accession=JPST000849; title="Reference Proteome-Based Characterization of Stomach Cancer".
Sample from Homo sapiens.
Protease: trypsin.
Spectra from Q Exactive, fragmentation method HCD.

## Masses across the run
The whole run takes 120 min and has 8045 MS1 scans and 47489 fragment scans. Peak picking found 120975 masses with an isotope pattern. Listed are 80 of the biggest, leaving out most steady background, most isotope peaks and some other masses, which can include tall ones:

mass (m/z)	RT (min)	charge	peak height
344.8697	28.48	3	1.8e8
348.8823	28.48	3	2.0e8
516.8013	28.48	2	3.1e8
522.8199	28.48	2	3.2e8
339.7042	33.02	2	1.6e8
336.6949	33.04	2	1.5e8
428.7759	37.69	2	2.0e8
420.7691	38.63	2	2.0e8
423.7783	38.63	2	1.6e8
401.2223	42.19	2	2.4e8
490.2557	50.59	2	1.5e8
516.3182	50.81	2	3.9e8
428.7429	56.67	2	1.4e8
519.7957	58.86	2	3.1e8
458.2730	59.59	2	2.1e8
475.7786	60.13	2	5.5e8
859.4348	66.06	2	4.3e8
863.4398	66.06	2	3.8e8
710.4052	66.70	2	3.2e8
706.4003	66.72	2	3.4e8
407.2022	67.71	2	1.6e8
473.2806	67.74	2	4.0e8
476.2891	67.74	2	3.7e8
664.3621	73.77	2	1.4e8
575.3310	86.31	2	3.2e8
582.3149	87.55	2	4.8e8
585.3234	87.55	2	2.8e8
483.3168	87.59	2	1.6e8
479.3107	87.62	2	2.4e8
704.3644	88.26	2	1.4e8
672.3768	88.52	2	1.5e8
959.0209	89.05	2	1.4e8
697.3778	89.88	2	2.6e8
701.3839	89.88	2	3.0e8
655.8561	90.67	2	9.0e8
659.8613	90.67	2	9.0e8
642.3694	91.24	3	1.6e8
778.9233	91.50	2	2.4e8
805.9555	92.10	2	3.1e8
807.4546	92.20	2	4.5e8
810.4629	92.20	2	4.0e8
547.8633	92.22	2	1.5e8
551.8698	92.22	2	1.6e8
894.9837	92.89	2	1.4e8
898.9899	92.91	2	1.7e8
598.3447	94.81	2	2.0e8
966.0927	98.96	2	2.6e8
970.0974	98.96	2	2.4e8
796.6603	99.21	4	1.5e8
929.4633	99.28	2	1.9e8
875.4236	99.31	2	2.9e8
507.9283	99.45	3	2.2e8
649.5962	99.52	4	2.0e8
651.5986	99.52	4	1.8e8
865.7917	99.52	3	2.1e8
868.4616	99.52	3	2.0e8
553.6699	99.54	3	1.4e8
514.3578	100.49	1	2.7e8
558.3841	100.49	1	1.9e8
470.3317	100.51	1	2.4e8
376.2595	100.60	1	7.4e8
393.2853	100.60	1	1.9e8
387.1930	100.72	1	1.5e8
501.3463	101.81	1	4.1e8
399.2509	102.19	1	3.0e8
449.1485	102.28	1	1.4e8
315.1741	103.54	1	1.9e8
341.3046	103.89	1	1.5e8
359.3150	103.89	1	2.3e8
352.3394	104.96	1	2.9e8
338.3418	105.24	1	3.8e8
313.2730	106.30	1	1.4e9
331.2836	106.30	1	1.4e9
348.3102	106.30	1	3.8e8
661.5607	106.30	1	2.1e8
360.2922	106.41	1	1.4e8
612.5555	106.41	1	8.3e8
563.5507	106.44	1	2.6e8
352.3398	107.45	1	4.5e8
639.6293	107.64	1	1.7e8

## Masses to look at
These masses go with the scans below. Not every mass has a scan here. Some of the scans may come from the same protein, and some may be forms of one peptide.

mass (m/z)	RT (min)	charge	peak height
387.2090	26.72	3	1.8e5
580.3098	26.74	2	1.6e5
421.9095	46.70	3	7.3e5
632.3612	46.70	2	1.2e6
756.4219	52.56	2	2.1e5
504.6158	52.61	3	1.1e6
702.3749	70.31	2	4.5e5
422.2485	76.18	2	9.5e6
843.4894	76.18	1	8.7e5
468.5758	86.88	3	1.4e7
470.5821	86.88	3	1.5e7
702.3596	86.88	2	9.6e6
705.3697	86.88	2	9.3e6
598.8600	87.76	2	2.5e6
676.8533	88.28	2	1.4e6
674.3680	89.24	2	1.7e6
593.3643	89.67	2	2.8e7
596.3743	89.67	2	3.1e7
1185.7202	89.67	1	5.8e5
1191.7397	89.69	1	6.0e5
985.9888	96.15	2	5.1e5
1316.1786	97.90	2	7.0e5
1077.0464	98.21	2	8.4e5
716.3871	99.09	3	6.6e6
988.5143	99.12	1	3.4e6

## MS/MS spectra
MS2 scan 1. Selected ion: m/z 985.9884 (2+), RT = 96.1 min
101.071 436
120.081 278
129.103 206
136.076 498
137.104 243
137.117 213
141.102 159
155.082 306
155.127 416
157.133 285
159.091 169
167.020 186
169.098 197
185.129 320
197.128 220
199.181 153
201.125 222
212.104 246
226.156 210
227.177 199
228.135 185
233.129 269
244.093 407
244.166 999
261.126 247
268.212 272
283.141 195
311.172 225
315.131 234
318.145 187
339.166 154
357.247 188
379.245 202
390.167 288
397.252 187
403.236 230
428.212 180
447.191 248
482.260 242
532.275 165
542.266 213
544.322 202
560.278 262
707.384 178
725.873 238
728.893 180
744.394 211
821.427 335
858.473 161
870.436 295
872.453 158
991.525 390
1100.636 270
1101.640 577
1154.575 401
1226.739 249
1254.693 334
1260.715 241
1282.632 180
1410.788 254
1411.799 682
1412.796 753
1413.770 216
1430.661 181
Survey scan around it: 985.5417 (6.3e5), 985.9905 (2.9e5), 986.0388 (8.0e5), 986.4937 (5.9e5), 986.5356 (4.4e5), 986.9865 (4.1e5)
Annotation:
- 101.071: imm(Q)
- 120.081: imm(F)
- 136.076: imm(Y)
- 137.117: y1-H2O+
- 155.127: y1+
- 157.133: a2+
- 185.129: b2+
- 268.212: y2+
- 315.131: int(AQD)
- 379.245: y3-H2O+
- 390.167: int(LEM(+15.99))
- 397.252: y3+
- 428.212: b4+
- 544.322: y4+
- 707.384: y5+
- 821.427: y6+
- 991.525: y8+
- 1154.575: y9+
- 1430.661: y11+
Proposed sequence: IAQDLEM(+15.99)YGINYFEIK(+8.01) 0.99

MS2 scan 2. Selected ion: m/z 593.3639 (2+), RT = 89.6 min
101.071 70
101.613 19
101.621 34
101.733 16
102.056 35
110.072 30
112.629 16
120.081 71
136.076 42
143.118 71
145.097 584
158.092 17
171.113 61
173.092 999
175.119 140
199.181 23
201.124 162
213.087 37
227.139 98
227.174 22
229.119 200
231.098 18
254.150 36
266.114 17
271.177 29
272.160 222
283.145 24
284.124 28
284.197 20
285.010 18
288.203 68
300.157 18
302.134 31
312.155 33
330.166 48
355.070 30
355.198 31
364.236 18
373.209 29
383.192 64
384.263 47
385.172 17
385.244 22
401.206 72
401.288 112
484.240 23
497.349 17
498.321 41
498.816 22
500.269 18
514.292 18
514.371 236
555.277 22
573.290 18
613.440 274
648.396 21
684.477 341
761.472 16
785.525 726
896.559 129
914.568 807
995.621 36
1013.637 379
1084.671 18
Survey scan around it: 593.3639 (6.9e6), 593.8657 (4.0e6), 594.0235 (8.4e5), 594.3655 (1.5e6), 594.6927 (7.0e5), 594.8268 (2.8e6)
Annotation:
- 102.056: imm(E)
- 143.118: int(AV-CO)
- 145.097: a2+
- 158.092: y1-NH3+
- 171.113: int(AV)
- 173.092: b2+
- 175.119: y1+
- 199.181: int(LL-CO)
- 201.124: int(VE-CO)
- 213.087: int(ET-H2O)
- 227.174: int(LL)
- 229.119: int(VE)
- 231.098: int(ET)
- 254.150: b3-H2O+
- 271.177: y2-NH3+
- 272.160: b3+
- 284.124: int(ETA-H2O)
- 284.197: int(AVL)
- 288.203: y2+
- 300.157: int(AVE)
- 302.134: int(ETA)
- 312.155: int(VET-H2O)
- 330.166: int(VET)
- 373.209: a4+
- 383.192: b4-H2O+
- 384.263: y3-NH3+
- 385.244: int(TAVL)
- 401.206: b4+
- 401.288: y3+
- 484.240: b5-H2O+
- 497.349: y4-NH3+
- 498.321: y9-H2O++
- 514.371: y4+
- 555.277: b6-H2O+
- 573.290: b6+
- 613.440: y5+
- 684.477: y6+
- 785.525: y7+
- 896.559: y8-H2O+
- 914.568: y8+
- 995.621: y9-H2O+
- 1013.637: y9+
- 1084.671: y10+
Proposed sequence: TAVETAVLLLR 0.99

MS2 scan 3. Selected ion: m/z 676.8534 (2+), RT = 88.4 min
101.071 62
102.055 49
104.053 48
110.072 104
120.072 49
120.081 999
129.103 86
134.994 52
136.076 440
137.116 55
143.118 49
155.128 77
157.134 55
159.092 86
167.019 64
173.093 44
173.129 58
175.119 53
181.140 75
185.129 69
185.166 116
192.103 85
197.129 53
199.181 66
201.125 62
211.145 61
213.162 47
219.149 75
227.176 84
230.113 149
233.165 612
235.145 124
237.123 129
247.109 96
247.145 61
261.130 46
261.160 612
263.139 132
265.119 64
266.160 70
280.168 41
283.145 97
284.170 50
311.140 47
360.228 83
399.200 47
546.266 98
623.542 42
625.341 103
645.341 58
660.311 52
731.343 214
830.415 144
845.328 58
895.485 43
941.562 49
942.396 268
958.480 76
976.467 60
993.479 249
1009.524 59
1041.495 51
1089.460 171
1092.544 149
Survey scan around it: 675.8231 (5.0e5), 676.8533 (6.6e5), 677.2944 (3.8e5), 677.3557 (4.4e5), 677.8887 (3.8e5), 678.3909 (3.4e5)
Annotation:
- 102.055: imm(E)
- 120.081: imm(F)
- 136.076: imm(Y)
- 137.116: y1-H2O+
- 155.128: y1+
- 185.166: int(LV-CO)
- 213.162: int(LV)
- 233.165: a2+
- 235.145: int(VY-CO)
- 261.160: b2+
- 263.139: int(VY)
- 266.160: y2-H2O+
- 284.170: y2+
- 360.228: b3+
- 399.200: y3+
- 546.266: y4+
- 660.311: y5+
- 731.343: y6+
- 830.415: y7+
- 993.479: y8+
- 1092.544: y9+
Proposed sequence: FLVYVANFDEK(+8.01) 0.99

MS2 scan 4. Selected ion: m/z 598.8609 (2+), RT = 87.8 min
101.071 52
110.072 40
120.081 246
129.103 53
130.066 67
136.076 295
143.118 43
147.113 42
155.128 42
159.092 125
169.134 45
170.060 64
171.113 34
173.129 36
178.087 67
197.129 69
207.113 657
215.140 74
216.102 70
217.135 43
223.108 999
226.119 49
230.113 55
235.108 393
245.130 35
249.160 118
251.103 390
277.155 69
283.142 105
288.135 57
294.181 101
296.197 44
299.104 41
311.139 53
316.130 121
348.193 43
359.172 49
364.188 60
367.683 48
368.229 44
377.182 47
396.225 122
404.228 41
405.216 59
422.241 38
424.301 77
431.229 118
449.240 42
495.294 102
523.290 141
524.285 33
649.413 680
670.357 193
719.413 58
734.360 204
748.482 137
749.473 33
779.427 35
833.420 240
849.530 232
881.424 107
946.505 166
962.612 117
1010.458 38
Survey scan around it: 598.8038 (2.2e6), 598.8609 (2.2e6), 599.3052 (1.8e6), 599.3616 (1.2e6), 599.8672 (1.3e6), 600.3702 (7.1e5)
Annotation:
- 101.071: imm(Q)
- 120.081: imm(F)
- 155.128: y1+
- 207.113: a2+
- 235.108: b2+
- 283.142: int(PQG)
- 348.193: b3+
- 396.225: int(PQGL)
- 424.301: y4+
- 431.229: b4-H2O+
- 449.240: b4+
- 495.294: int(PQGLV)
- 649.413: y6+
- 748.482: y7+
- 849.530: y8+
- 962.612: y9+
Proposed sequence: SFLTVPQGLVK(+8.01) 0.99

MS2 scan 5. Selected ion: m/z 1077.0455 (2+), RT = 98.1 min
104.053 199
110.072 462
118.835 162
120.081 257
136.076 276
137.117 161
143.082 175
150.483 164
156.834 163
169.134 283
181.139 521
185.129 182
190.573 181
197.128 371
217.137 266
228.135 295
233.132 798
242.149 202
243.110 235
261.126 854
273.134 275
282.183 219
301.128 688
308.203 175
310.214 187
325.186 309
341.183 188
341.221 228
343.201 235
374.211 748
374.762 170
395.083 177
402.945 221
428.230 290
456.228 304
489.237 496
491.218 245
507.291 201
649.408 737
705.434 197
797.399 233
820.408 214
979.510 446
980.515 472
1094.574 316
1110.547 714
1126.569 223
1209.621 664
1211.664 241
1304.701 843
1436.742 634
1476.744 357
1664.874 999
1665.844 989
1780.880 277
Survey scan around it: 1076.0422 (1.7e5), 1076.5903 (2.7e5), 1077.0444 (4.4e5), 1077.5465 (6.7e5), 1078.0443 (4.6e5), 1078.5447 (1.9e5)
Annotation:
- 104.053: imm(M)
- 181.139: y1+
- 185.129: int(AI)
- 197.128: b2-CH4SO+
- 228.135: int(GGI)
- 233.132: a2+
- 243.110: int(GNA)
- 261.126: b2+
- 310.214: b3-CH4SO+
- 374.211: b3+
- 456.228: int(PMGGI)
- 489.237: b4+
- 649.408: y6+
- 979.510: y9+
- 980.515: y9+ M+1
- 1110.547: y10+
- 1209.621: y11+
- 1304.701: y12-H2O+
- 1436.742: y14+
- 1664.874: y16+
Proposed sequence: M(+15.99)LLDPMGGIVMTNDGNAILR(+6.02) 0.90

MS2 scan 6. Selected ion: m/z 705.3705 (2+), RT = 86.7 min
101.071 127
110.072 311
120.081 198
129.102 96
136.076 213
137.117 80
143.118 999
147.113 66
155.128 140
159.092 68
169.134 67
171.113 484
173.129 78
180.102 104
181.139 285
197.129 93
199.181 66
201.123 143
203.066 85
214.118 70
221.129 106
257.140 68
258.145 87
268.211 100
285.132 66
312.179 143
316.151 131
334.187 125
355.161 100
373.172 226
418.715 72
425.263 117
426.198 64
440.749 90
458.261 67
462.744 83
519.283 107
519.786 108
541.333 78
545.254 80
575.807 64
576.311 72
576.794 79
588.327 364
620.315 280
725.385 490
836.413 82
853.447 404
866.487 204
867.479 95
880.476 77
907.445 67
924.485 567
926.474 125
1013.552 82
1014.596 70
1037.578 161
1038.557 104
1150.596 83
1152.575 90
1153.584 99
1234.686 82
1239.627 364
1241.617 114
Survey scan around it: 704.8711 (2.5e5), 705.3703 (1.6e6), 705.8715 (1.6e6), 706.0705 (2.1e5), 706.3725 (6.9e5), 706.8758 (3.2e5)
Annotation:
- 101.071: imm(Q)
- 110.072: imm(H)
- 136.076: imm(Y)
- 143.118: a2+
- 171.113: b2+
- 173.129: int(IS-CO)
- 181.139: y1+
- 201.123: int(IS)
- 203.066: int(SD)
- 258.145: b3+
- 312.179: y2+
- 316.151: int(ISD)
- 355.161: b4-H2O+
- 373.172: b4+
- 418.715: y6-NH3++
- 425.263: y3+
- 462.744: y7++
- 519.283: y8++
- 519.786: y8++ M+1
- 545.254: int(HYLM)
- 576.794: y9++
- 588.327: y4+
- 620.315: y10++
- 725.385: y5+
- 836.413: y6-NH3+
- 853.447: y6+
- 907.445: y7-NH3+
- 924.485: y7+
- 1037.578: y8+
- 1239.627: y10+
Proposed sequence: GISDLAQHYLMR(+6.02) 0.99

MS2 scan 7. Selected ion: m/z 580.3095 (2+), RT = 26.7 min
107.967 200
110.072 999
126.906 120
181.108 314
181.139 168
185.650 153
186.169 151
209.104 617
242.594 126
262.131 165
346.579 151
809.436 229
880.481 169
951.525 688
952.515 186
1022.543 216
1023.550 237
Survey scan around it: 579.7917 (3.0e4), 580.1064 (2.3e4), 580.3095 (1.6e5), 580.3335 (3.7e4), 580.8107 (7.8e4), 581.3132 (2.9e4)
Annotation:
- 110.072: imm(H)
- 181.108: a2+
- 181.139: y1+
- 209.104: b2+
- 262.131: b3-H2O+
- 809.436: y8+
- 880.481: y9+
- 951.525: y10+
- 1022.543: y11+
- 1023.550: y11+ M+1
Proposed sequence: HAAAALAAMNGR(+6.02) 0.90

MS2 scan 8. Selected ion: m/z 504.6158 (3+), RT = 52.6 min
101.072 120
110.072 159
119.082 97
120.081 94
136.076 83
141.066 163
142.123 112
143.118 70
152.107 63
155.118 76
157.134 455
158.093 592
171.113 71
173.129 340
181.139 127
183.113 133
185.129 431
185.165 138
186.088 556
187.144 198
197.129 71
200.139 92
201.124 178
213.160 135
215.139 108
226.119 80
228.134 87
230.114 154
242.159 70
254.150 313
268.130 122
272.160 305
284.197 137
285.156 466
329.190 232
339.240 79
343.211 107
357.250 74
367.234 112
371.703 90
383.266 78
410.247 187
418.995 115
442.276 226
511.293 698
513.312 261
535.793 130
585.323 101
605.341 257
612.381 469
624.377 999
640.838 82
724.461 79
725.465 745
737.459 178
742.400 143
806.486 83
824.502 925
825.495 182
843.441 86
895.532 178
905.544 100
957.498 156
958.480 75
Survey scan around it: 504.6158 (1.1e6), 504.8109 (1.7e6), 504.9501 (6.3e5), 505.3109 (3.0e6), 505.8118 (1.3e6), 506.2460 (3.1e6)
Annotation:
- 101.072: imm(Q)
- 110.072: imm(H)
- 136.076: imm(Y)
- 158.093: y1-NH3+
- 187.144: a2+
- 197.129: b2-H2O+
- 215.139: b2+
- 343.211: y3+
- 371.703: y6++
- 442.276: y4+
- 535.793: b9++
- 585.323: b10++
- 605.341: y5+
- 640.838: y11-NH3++
- 742.400: y6+
- 843.441: y7+
- 957.498: y8+
Proposed sequence: LTQVLNTHYVAPR 0.99

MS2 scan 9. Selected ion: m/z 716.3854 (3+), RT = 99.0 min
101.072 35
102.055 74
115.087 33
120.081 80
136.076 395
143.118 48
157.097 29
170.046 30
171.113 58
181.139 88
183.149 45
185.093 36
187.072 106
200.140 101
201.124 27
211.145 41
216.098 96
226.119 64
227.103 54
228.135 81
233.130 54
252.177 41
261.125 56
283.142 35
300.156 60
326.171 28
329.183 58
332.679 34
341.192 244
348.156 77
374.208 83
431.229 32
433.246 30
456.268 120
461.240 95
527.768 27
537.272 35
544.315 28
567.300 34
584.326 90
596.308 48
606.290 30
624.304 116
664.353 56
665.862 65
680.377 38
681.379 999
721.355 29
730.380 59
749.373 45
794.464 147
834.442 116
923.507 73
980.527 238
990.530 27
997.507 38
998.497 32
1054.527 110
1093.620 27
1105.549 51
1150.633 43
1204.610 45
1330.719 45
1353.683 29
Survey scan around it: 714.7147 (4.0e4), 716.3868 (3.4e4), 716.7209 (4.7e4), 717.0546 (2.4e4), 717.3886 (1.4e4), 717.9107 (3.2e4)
Annotation:
- 101.072: imm(Q)
- 102.055: imm(E)
- 120.081: imm(F)
- 136.076: imm(Y)
- 143.118: int(GL-CO)
- 157.097: a2+
- 171.113: int(GL)
- 181.139: y1+
- 183.149: int(PL-CO)
- 185.093: b2+
- 187.072: int(GE)
- 211.145: int(PL)
- 226.119: int(PQ)
- 228.135: int(GLG)
- 233.130: int(PY-CO)
- 252.177: y2+
- 261.125: int(PY)
- 283.142: int(PQG)
- 300.156: int(LGE)
- 332.679: y6-NH3++
- 341.192: y6++
- 348.156: b3+
- 374.208: int(PYL)
- 431.229: int(PLYG)
- 433.246: a4+
- 456.268: y4+
- 461.240: b4+
- 537.272: int(PYLY)
- 544.315: int(PLYGL)
- 567.300: y5-NH3+
- 584.326: y5+
- 596.308: a5+
- 606.290: b5-H2O+
- 624.304: b5+
- 664.353: y6-NH3+
- 681.379: y6+
- 721.355: b6+
- 794.464: y7+
- 834.442: b7+
- 923.507: y8+
- 980.527: y9+
- 997.507: b8+
- 1054.527: b9+
- 1093.620: y10+
- 1150.633: y11+
- 1353.683: b12+
Proposed sequence: SPYLYPLYGLGELPQGFAR(+6.02) 0.90

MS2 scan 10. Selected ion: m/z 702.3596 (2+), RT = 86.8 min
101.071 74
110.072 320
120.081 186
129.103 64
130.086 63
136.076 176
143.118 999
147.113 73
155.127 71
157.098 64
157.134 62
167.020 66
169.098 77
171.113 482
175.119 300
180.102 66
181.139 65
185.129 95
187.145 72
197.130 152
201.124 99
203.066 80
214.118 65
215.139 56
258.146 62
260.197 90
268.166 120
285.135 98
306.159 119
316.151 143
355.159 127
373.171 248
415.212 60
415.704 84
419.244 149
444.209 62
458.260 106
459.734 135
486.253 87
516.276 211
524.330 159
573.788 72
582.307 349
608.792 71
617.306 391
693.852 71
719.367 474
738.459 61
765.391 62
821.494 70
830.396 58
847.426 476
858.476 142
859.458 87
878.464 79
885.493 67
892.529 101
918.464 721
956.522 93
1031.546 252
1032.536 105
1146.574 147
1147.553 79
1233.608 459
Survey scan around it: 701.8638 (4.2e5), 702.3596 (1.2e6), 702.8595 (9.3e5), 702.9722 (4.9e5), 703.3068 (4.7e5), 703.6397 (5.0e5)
Relative to scan 6, this peptide measures about 6.02 Da lighter. The peaks in common include scan 6's b2+, b3+ and b4+. Shifted by that mass: scan 6's y1+ to 175.119, y2+ to 306.159, y3+ to 419.244, y4+ to 582.307, y5+ to 719.367.
Annotation:
- 101.071: imm(Q)
- 110.072: imm(H)
- 136.076: imm(Y)
- 143.118: a2+
- 157.134: int(LA-CO)
- 171.113: b2+
- 175.119: y1+
- 185.129: int(LA)
- 201.124: int(IS)
- 203.066: int(SD)
- 258.146: b3+
- 306.159: y2+
- 316.151: int(ISD)
- 355.159: b4-H2O+
- 373.171: b4+
- 415.704: y6-NH3++
- 419.244: y3+
- 458.260: a5+
- 459.734: y7++
- 486.253: b5+
- 516.276: y8++
- 573.788: y9++
- 582.307: y4+
- 608.792: y10-NH3++
- 617.306: y10++
- 693.852: parent-NH3++
- 719.367: y5+
- 830.396: y6-NH3+
- 847.426: y6+
- 918.464: y7+
- 1031.546: y8+
- 1146.574: y9+
- 1233.608: y10+
Proposed sequence: GISDLAQHYLMR 0.99

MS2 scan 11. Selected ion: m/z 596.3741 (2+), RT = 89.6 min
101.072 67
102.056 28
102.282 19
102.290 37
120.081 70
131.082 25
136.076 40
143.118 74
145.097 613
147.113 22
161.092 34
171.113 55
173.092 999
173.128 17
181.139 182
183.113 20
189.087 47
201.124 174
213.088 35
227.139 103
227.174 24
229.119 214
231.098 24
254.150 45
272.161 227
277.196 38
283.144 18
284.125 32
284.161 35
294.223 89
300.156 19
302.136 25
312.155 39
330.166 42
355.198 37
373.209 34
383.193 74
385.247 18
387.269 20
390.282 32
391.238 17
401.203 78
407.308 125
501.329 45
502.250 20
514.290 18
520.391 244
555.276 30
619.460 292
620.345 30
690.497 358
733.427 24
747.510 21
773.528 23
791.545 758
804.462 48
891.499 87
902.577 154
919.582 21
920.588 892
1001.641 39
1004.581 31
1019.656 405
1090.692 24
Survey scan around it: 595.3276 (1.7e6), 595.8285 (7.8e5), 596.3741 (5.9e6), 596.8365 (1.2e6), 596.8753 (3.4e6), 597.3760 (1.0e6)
Against scan 2, this peptide measures about 6.02 Da heavier. Recurring here: that scan's b2+, b3+ and b4+. Moved by the same mass: scan 2's y1+ to 181.139, y2+ to 294.223, y3+ to 407.308, y4+ to 520.391, y5+ to 619.460.
Annotation:
- 102.056: imm(E)
- 143.118: int(AV-CO)
- 145.097: a2+
- 171.113: int(AV)
- 173.092: b2+
- 181.139: y1+
- 201.124: int(VE-CO)
- 213.088: int(ET-H2O)
- 227.174: int(LL)
- 229.119: int(VE)
- 231.098: int(ET)
- 254.150: b3-H2O+
- 272.161: b3+
- 277.196: y2-NH3+
- 284.125: int(ETA-H2O)
- 294.223: y2+
- 300.156: int(AVE)
- 302.136: int(ETA)
- 312.155: int(VET-H2O)
- 330.166: int(VET)
- 373.209: a4+
- 383.193: b4-H2O+
- 385.247: int(TAVL)
- 387.269: y7-H2O++
- 390.282: y3-NH3+
- 401.203: b4+
- 407.308: y3+
- 501.329: y9-H2O++
- 502.250: b5+
- 520.391: y4+
- 555.276: b6-H2O+
- 619.460: y5+
- 690.497: y6+
- 773.528: y7-H2O+
- 791.545: y7+
- 902.577: y8-H2O+
- 920.588: y8+
- 1001.641: y9-H2O+
- 1019.656: y9+
- 1090.692: y10+
Proposed sequence: TAVETAVLLLR(+6.02) 0.99

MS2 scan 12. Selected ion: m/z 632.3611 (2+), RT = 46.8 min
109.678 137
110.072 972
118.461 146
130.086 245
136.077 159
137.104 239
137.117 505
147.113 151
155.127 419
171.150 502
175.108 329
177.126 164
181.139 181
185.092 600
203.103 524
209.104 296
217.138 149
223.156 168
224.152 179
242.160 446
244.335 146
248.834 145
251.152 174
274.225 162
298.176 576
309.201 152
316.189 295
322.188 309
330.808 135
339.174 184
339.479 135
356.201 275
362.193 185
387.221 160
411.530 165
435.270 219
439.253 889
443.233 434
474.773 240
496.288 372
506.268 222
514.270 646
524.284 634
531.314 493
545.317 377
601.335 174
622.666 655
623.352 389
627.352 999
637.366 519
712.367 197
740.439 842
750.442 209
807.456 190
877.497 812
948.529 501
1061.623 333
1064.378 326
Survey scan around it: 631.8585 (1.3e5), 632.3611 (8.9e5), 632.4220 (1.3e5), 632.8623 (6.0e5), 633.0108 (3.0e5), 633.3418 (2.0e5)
Annotation:
- 110.072: imm(H)
- 137.117: y1-H2O+
- 155.127: y1+
- 175.108: a2+
- 185.092: b2-H2O+
- 203.103: b2+
- 209.104: int(AH)
- 223.156: int(HI-CO)
- 224.152: y2-H2O+
- 242.160: y2+
- 251.152: int(HI)
- 298.176: b3-H2O+
- 316.189: b3+
- 322.188: int(LAH)
- 339.174: y3-NH3+
- 356.201: y3+
- 387.221: b4+
- 435.270: int(LAHI)
- 439.253: y8++
- 443.233: y4+
- 474.773: y9++
- 496.288: a5+
- 506.268: b5-H2O+
- 514.270: y5+
- 524.284: b5+
- 531.314: y10++
- 623.352: parent-H2O++
- 627.352: y6+
- 637.366: b6+
- 740.439: y7+
- 750.442: b7+
- 877.497: y8+
- 948.529: y9+
- 1061.623: y10+
Proposed sequence: TTLAHIIASNSK(+8.01) 0.99

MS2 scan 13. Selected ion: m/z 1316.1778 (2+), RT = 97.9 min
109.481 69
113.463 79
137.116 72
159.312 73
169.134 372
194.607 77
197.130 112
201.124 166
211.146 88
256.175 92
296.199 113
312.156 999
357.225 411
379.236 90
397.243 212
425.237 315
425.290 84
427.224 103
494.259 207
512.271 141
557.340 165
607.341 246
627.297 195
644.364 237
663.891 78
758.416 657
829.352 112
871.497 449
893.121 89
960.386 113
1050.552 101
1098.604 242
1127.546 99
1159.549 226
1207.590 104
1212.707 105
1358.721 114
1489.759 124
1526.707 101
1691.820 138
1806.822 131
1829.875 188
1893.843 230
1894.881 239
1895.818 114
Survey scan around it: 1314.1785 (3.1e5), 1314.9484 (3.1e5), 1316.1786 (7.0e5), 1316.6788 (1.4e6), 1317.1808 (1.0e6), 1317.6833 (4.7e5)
Annotation:
- 137.116: y1-H2O+
- 201.124: b2+
- 256.175: y2+
- 296.199: b3-H2O+
- 312.156: int(PVD)
- 357.225: y3+
- 397.243: int(SIPV)
- 425.237: int(IPVD)
- 512.271: int(PVDIS)
- 557.340: y5+
- 607.341: b6-H2O+
- 627.297: int(PVDISD)
- 644.364: y6+
- 758.416: y7+
- 871.497: y8+
- 1098.604: y10+
- 1159.549: y21++
- 1207.590: y22-NH3++
- 1358.721: y12+
- 1489.759: y13+
- 1691.820: y15+
Proposed sequence: ISIPVDISDSDMM(+15.99)LNIINSSITTK(+8.01) 0.80; alternatively ISIPVDISDSDM(+15.99)MLNIINSSITTK(+8.01) 0.20
Positional isomers that this scan does not fully resolve.

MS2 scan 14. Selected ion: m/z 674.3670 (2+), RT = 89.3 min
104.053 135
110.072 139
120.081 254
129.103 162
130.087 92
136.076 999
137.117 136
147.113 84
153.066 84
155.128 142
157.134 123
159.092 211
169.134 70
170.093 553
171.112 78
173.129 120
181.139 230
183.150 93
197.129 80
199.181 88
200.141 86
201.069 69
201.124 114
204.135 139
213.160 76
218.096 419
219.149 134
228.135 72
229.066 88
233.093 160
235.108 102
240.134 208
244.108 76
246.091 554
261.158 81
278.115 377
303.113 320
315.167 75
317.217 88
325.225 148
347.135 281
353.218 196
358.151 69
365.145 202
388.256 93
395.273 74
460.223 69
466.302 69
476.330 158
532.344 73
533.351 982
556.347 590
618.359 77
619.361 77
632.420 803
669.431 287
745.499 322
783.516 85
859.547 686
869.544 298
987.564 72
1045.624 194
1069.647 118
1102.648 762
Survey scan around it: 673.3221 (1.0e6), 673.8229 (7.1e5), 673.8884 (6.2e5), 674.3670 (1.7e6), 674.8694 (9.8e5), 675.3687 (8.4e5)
Annotation:
- 104.053: imm(M)
- 159.092: imm(W)
- 169.134: int(PV-CO)
- 181.139: y1+
- 197.129: int(PV)
- 200.141: int(NL-CO)
- 213.160: int(LV)
- 218.096: a2+
- 228.135: int(NL)
- 229.066: b2-NH3+
- 244.108: int(GW)
- 246.091: b2+
- 303.113: b3+
- 353.218: int(VGPV)
- 358.151: int(GWN)
- 476.330: y4+
- 533.351: y5+
- 632.420: y6+
- 745.499: y7+
- 859.547: y8+
- 1045.624: y9+
- 1102.648: y10+
Proposed sequence: NMGWNLVGPVVR(+6.02) 0.99

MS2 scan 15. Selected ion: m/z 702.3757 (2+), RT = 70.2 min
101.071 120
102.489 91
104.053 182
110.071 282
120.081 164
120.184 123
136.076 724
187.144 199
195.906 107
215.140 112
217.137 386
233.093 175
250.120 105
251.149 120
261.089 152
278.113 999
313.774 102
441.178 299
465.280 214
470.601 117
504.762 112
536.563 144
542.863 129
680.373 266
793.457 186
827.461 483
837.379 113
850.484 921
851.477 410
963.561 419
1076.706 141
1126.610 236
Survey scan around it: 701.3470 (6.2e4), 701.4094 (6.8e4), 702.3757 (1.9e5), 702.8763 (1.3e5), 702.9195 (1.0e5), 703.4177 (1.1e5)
Annotation:
- 101.071: imm(Q)
- 136.076: imm(Y)
- 250.120: a2+
- 261.089: b2-NH3+
- 278.113: b2+
- 441.178: b3+
- 465.280: y4+
- 680.373: y6+
- 793.457: y7+
- 850.484: y8+
- 963.561: y9+
- 1126.610: y10+
Proposed sequence: YNYIGLSQGNLR(+6.02) 0.99

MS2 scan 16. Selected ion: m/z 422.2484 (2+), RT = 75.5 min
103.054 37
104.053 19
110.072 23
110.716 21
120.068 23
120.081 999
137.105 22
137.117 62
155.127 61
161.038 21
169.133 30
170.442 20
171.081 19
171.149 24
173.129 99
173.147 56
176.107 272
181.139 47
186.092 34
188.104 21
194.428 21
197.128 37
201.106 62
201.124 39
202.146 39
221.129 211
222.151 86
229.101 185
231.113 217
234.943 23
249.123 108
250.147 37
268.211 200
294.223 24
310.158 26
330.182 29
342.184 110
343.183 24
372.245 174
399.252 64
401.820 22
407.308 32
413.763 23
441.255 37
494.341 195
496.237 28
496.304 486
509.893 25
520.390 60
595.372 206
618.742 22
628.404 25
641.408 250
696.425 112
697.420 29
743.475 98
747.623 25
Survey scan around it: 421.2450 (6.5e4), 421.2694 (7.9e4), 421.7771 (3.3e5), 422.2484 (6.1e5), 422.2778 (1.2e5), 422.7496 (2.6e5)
Annotation:
- 104.053: imm(M)
- 120.081: imm(F)
- 137.117: y1-H2O+
- 155.127: y1+
- 169.133: int(VP-CO)
- 173.129: int(TV-CO)
- 197.128: int(VP)
- 201.106: int(PM-CO)
- 201.124: int(TV)
- 221.129: a2+
- 229.101: int(PM)
- 231.113: b2-H2O+
- 249.123: b2+
- 268.211: y2+
- 330.182: b3-H2O+
- 342.184: int(PML)
- 399.252: y3+
- 441.255: int(VPML)
- 496.304: y4+
- 595.372: y5+
- 696.425: y6+
Proposed sequence: FTVPMLK(+8.01) 0.99

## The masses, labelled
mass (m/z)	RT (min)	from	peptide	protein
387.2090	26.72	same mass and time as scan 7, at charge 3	HAAAALAAMNGR(+6.02)	TIA1
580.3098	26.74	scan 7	HAAAALAAMNGR(+6.02)	TIA1
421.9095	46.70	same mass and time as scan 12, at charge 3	TTLAHIIASNSK(+8.01)	WRNIP1
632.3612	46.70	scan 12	TTLAHIIASNSK(+8.01)	WRNIP1
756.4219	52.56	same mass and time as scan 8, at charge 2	LTQVLNTHYVAPR	SMARCA4 (or a close relative)
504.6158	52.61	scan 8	LTQVLNTHYVAPR	SMARCA4 (or a close relative)
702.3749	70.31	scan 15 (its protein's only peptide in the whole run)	YNYIGLSQGNLR(+6.02)	RANBP10 (rests on one peptide)
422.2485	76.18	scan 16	FTVPMLK(+8.01)	XRCC6
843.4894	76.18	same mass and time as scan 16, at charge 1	FTVPMLK(+8.01)	XRCC6
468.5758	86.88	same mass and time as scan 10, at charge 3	GISDLAQHYLMR	CCT3
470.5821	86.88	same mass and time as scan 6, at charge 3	GISDLAQHYLMR(+6.02)	CCT3
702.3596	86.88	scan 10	GISDLAQHYLMR	CCT3
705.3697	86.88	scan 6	GISDLAQHYLMR(+6.02)	CCT3
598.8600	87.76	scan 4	SFLTVPQGLVK(+8.01)	GLMN
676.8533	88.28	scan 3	FLVYVANFDEK(+8.01)	GDI2
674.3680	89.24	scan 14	NMGWNLVGPVVR(+6.02)	GLMN
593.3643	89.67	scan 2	TAVETAVLLLR	CCT3
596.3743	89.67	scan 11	TAVETAVLLLR(+6.02)	CCT3
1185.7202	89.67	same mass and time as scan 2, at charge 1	TAVETAVLLLR	CCT3
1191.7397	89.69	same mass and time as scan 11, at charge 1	TAVETAVLLLR(+6.02)	CCT3
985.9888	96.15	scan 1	IAQDLEM(+15.99)YGINYFEIK(+8.01)	EZR
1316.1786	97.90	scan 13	ISIPVDISDSDMM(+15.99)LNIINSSITTK(+8.01) (site uncertain)	CCT3
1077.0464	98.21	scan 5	M(+15.99)LLDPMGGIVMTNDGNAILR(+6.02)	CCT3
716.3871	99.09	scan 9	SPYLYPLYGLGELPQGFAR(+6.02)	GDI2 (or a close relative)
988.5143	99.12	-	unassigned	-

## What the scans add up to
- Scans 2, 5, 6, 10, 11 and 13: 4 peptides of T-complex protein 1 subunit gamma (CCT3, P49368). These scans cover residues 49-68, 140-163, 295-306 and 508-518 of its 545 residues.
- Scans 3 and 9: 2 peptides of Rab GDP dissociation inhibitor beta (GDI2, P50395). These scans cover residues 143-153 and 222-240 of its 445 residues. 1 of the peptides could also come from a close relative.
- Scans 4 and 14: 2 peptides of Glomulin (GLMN, Q92990). These scans cover residues 60-71 and 360-370 of its 594 residues.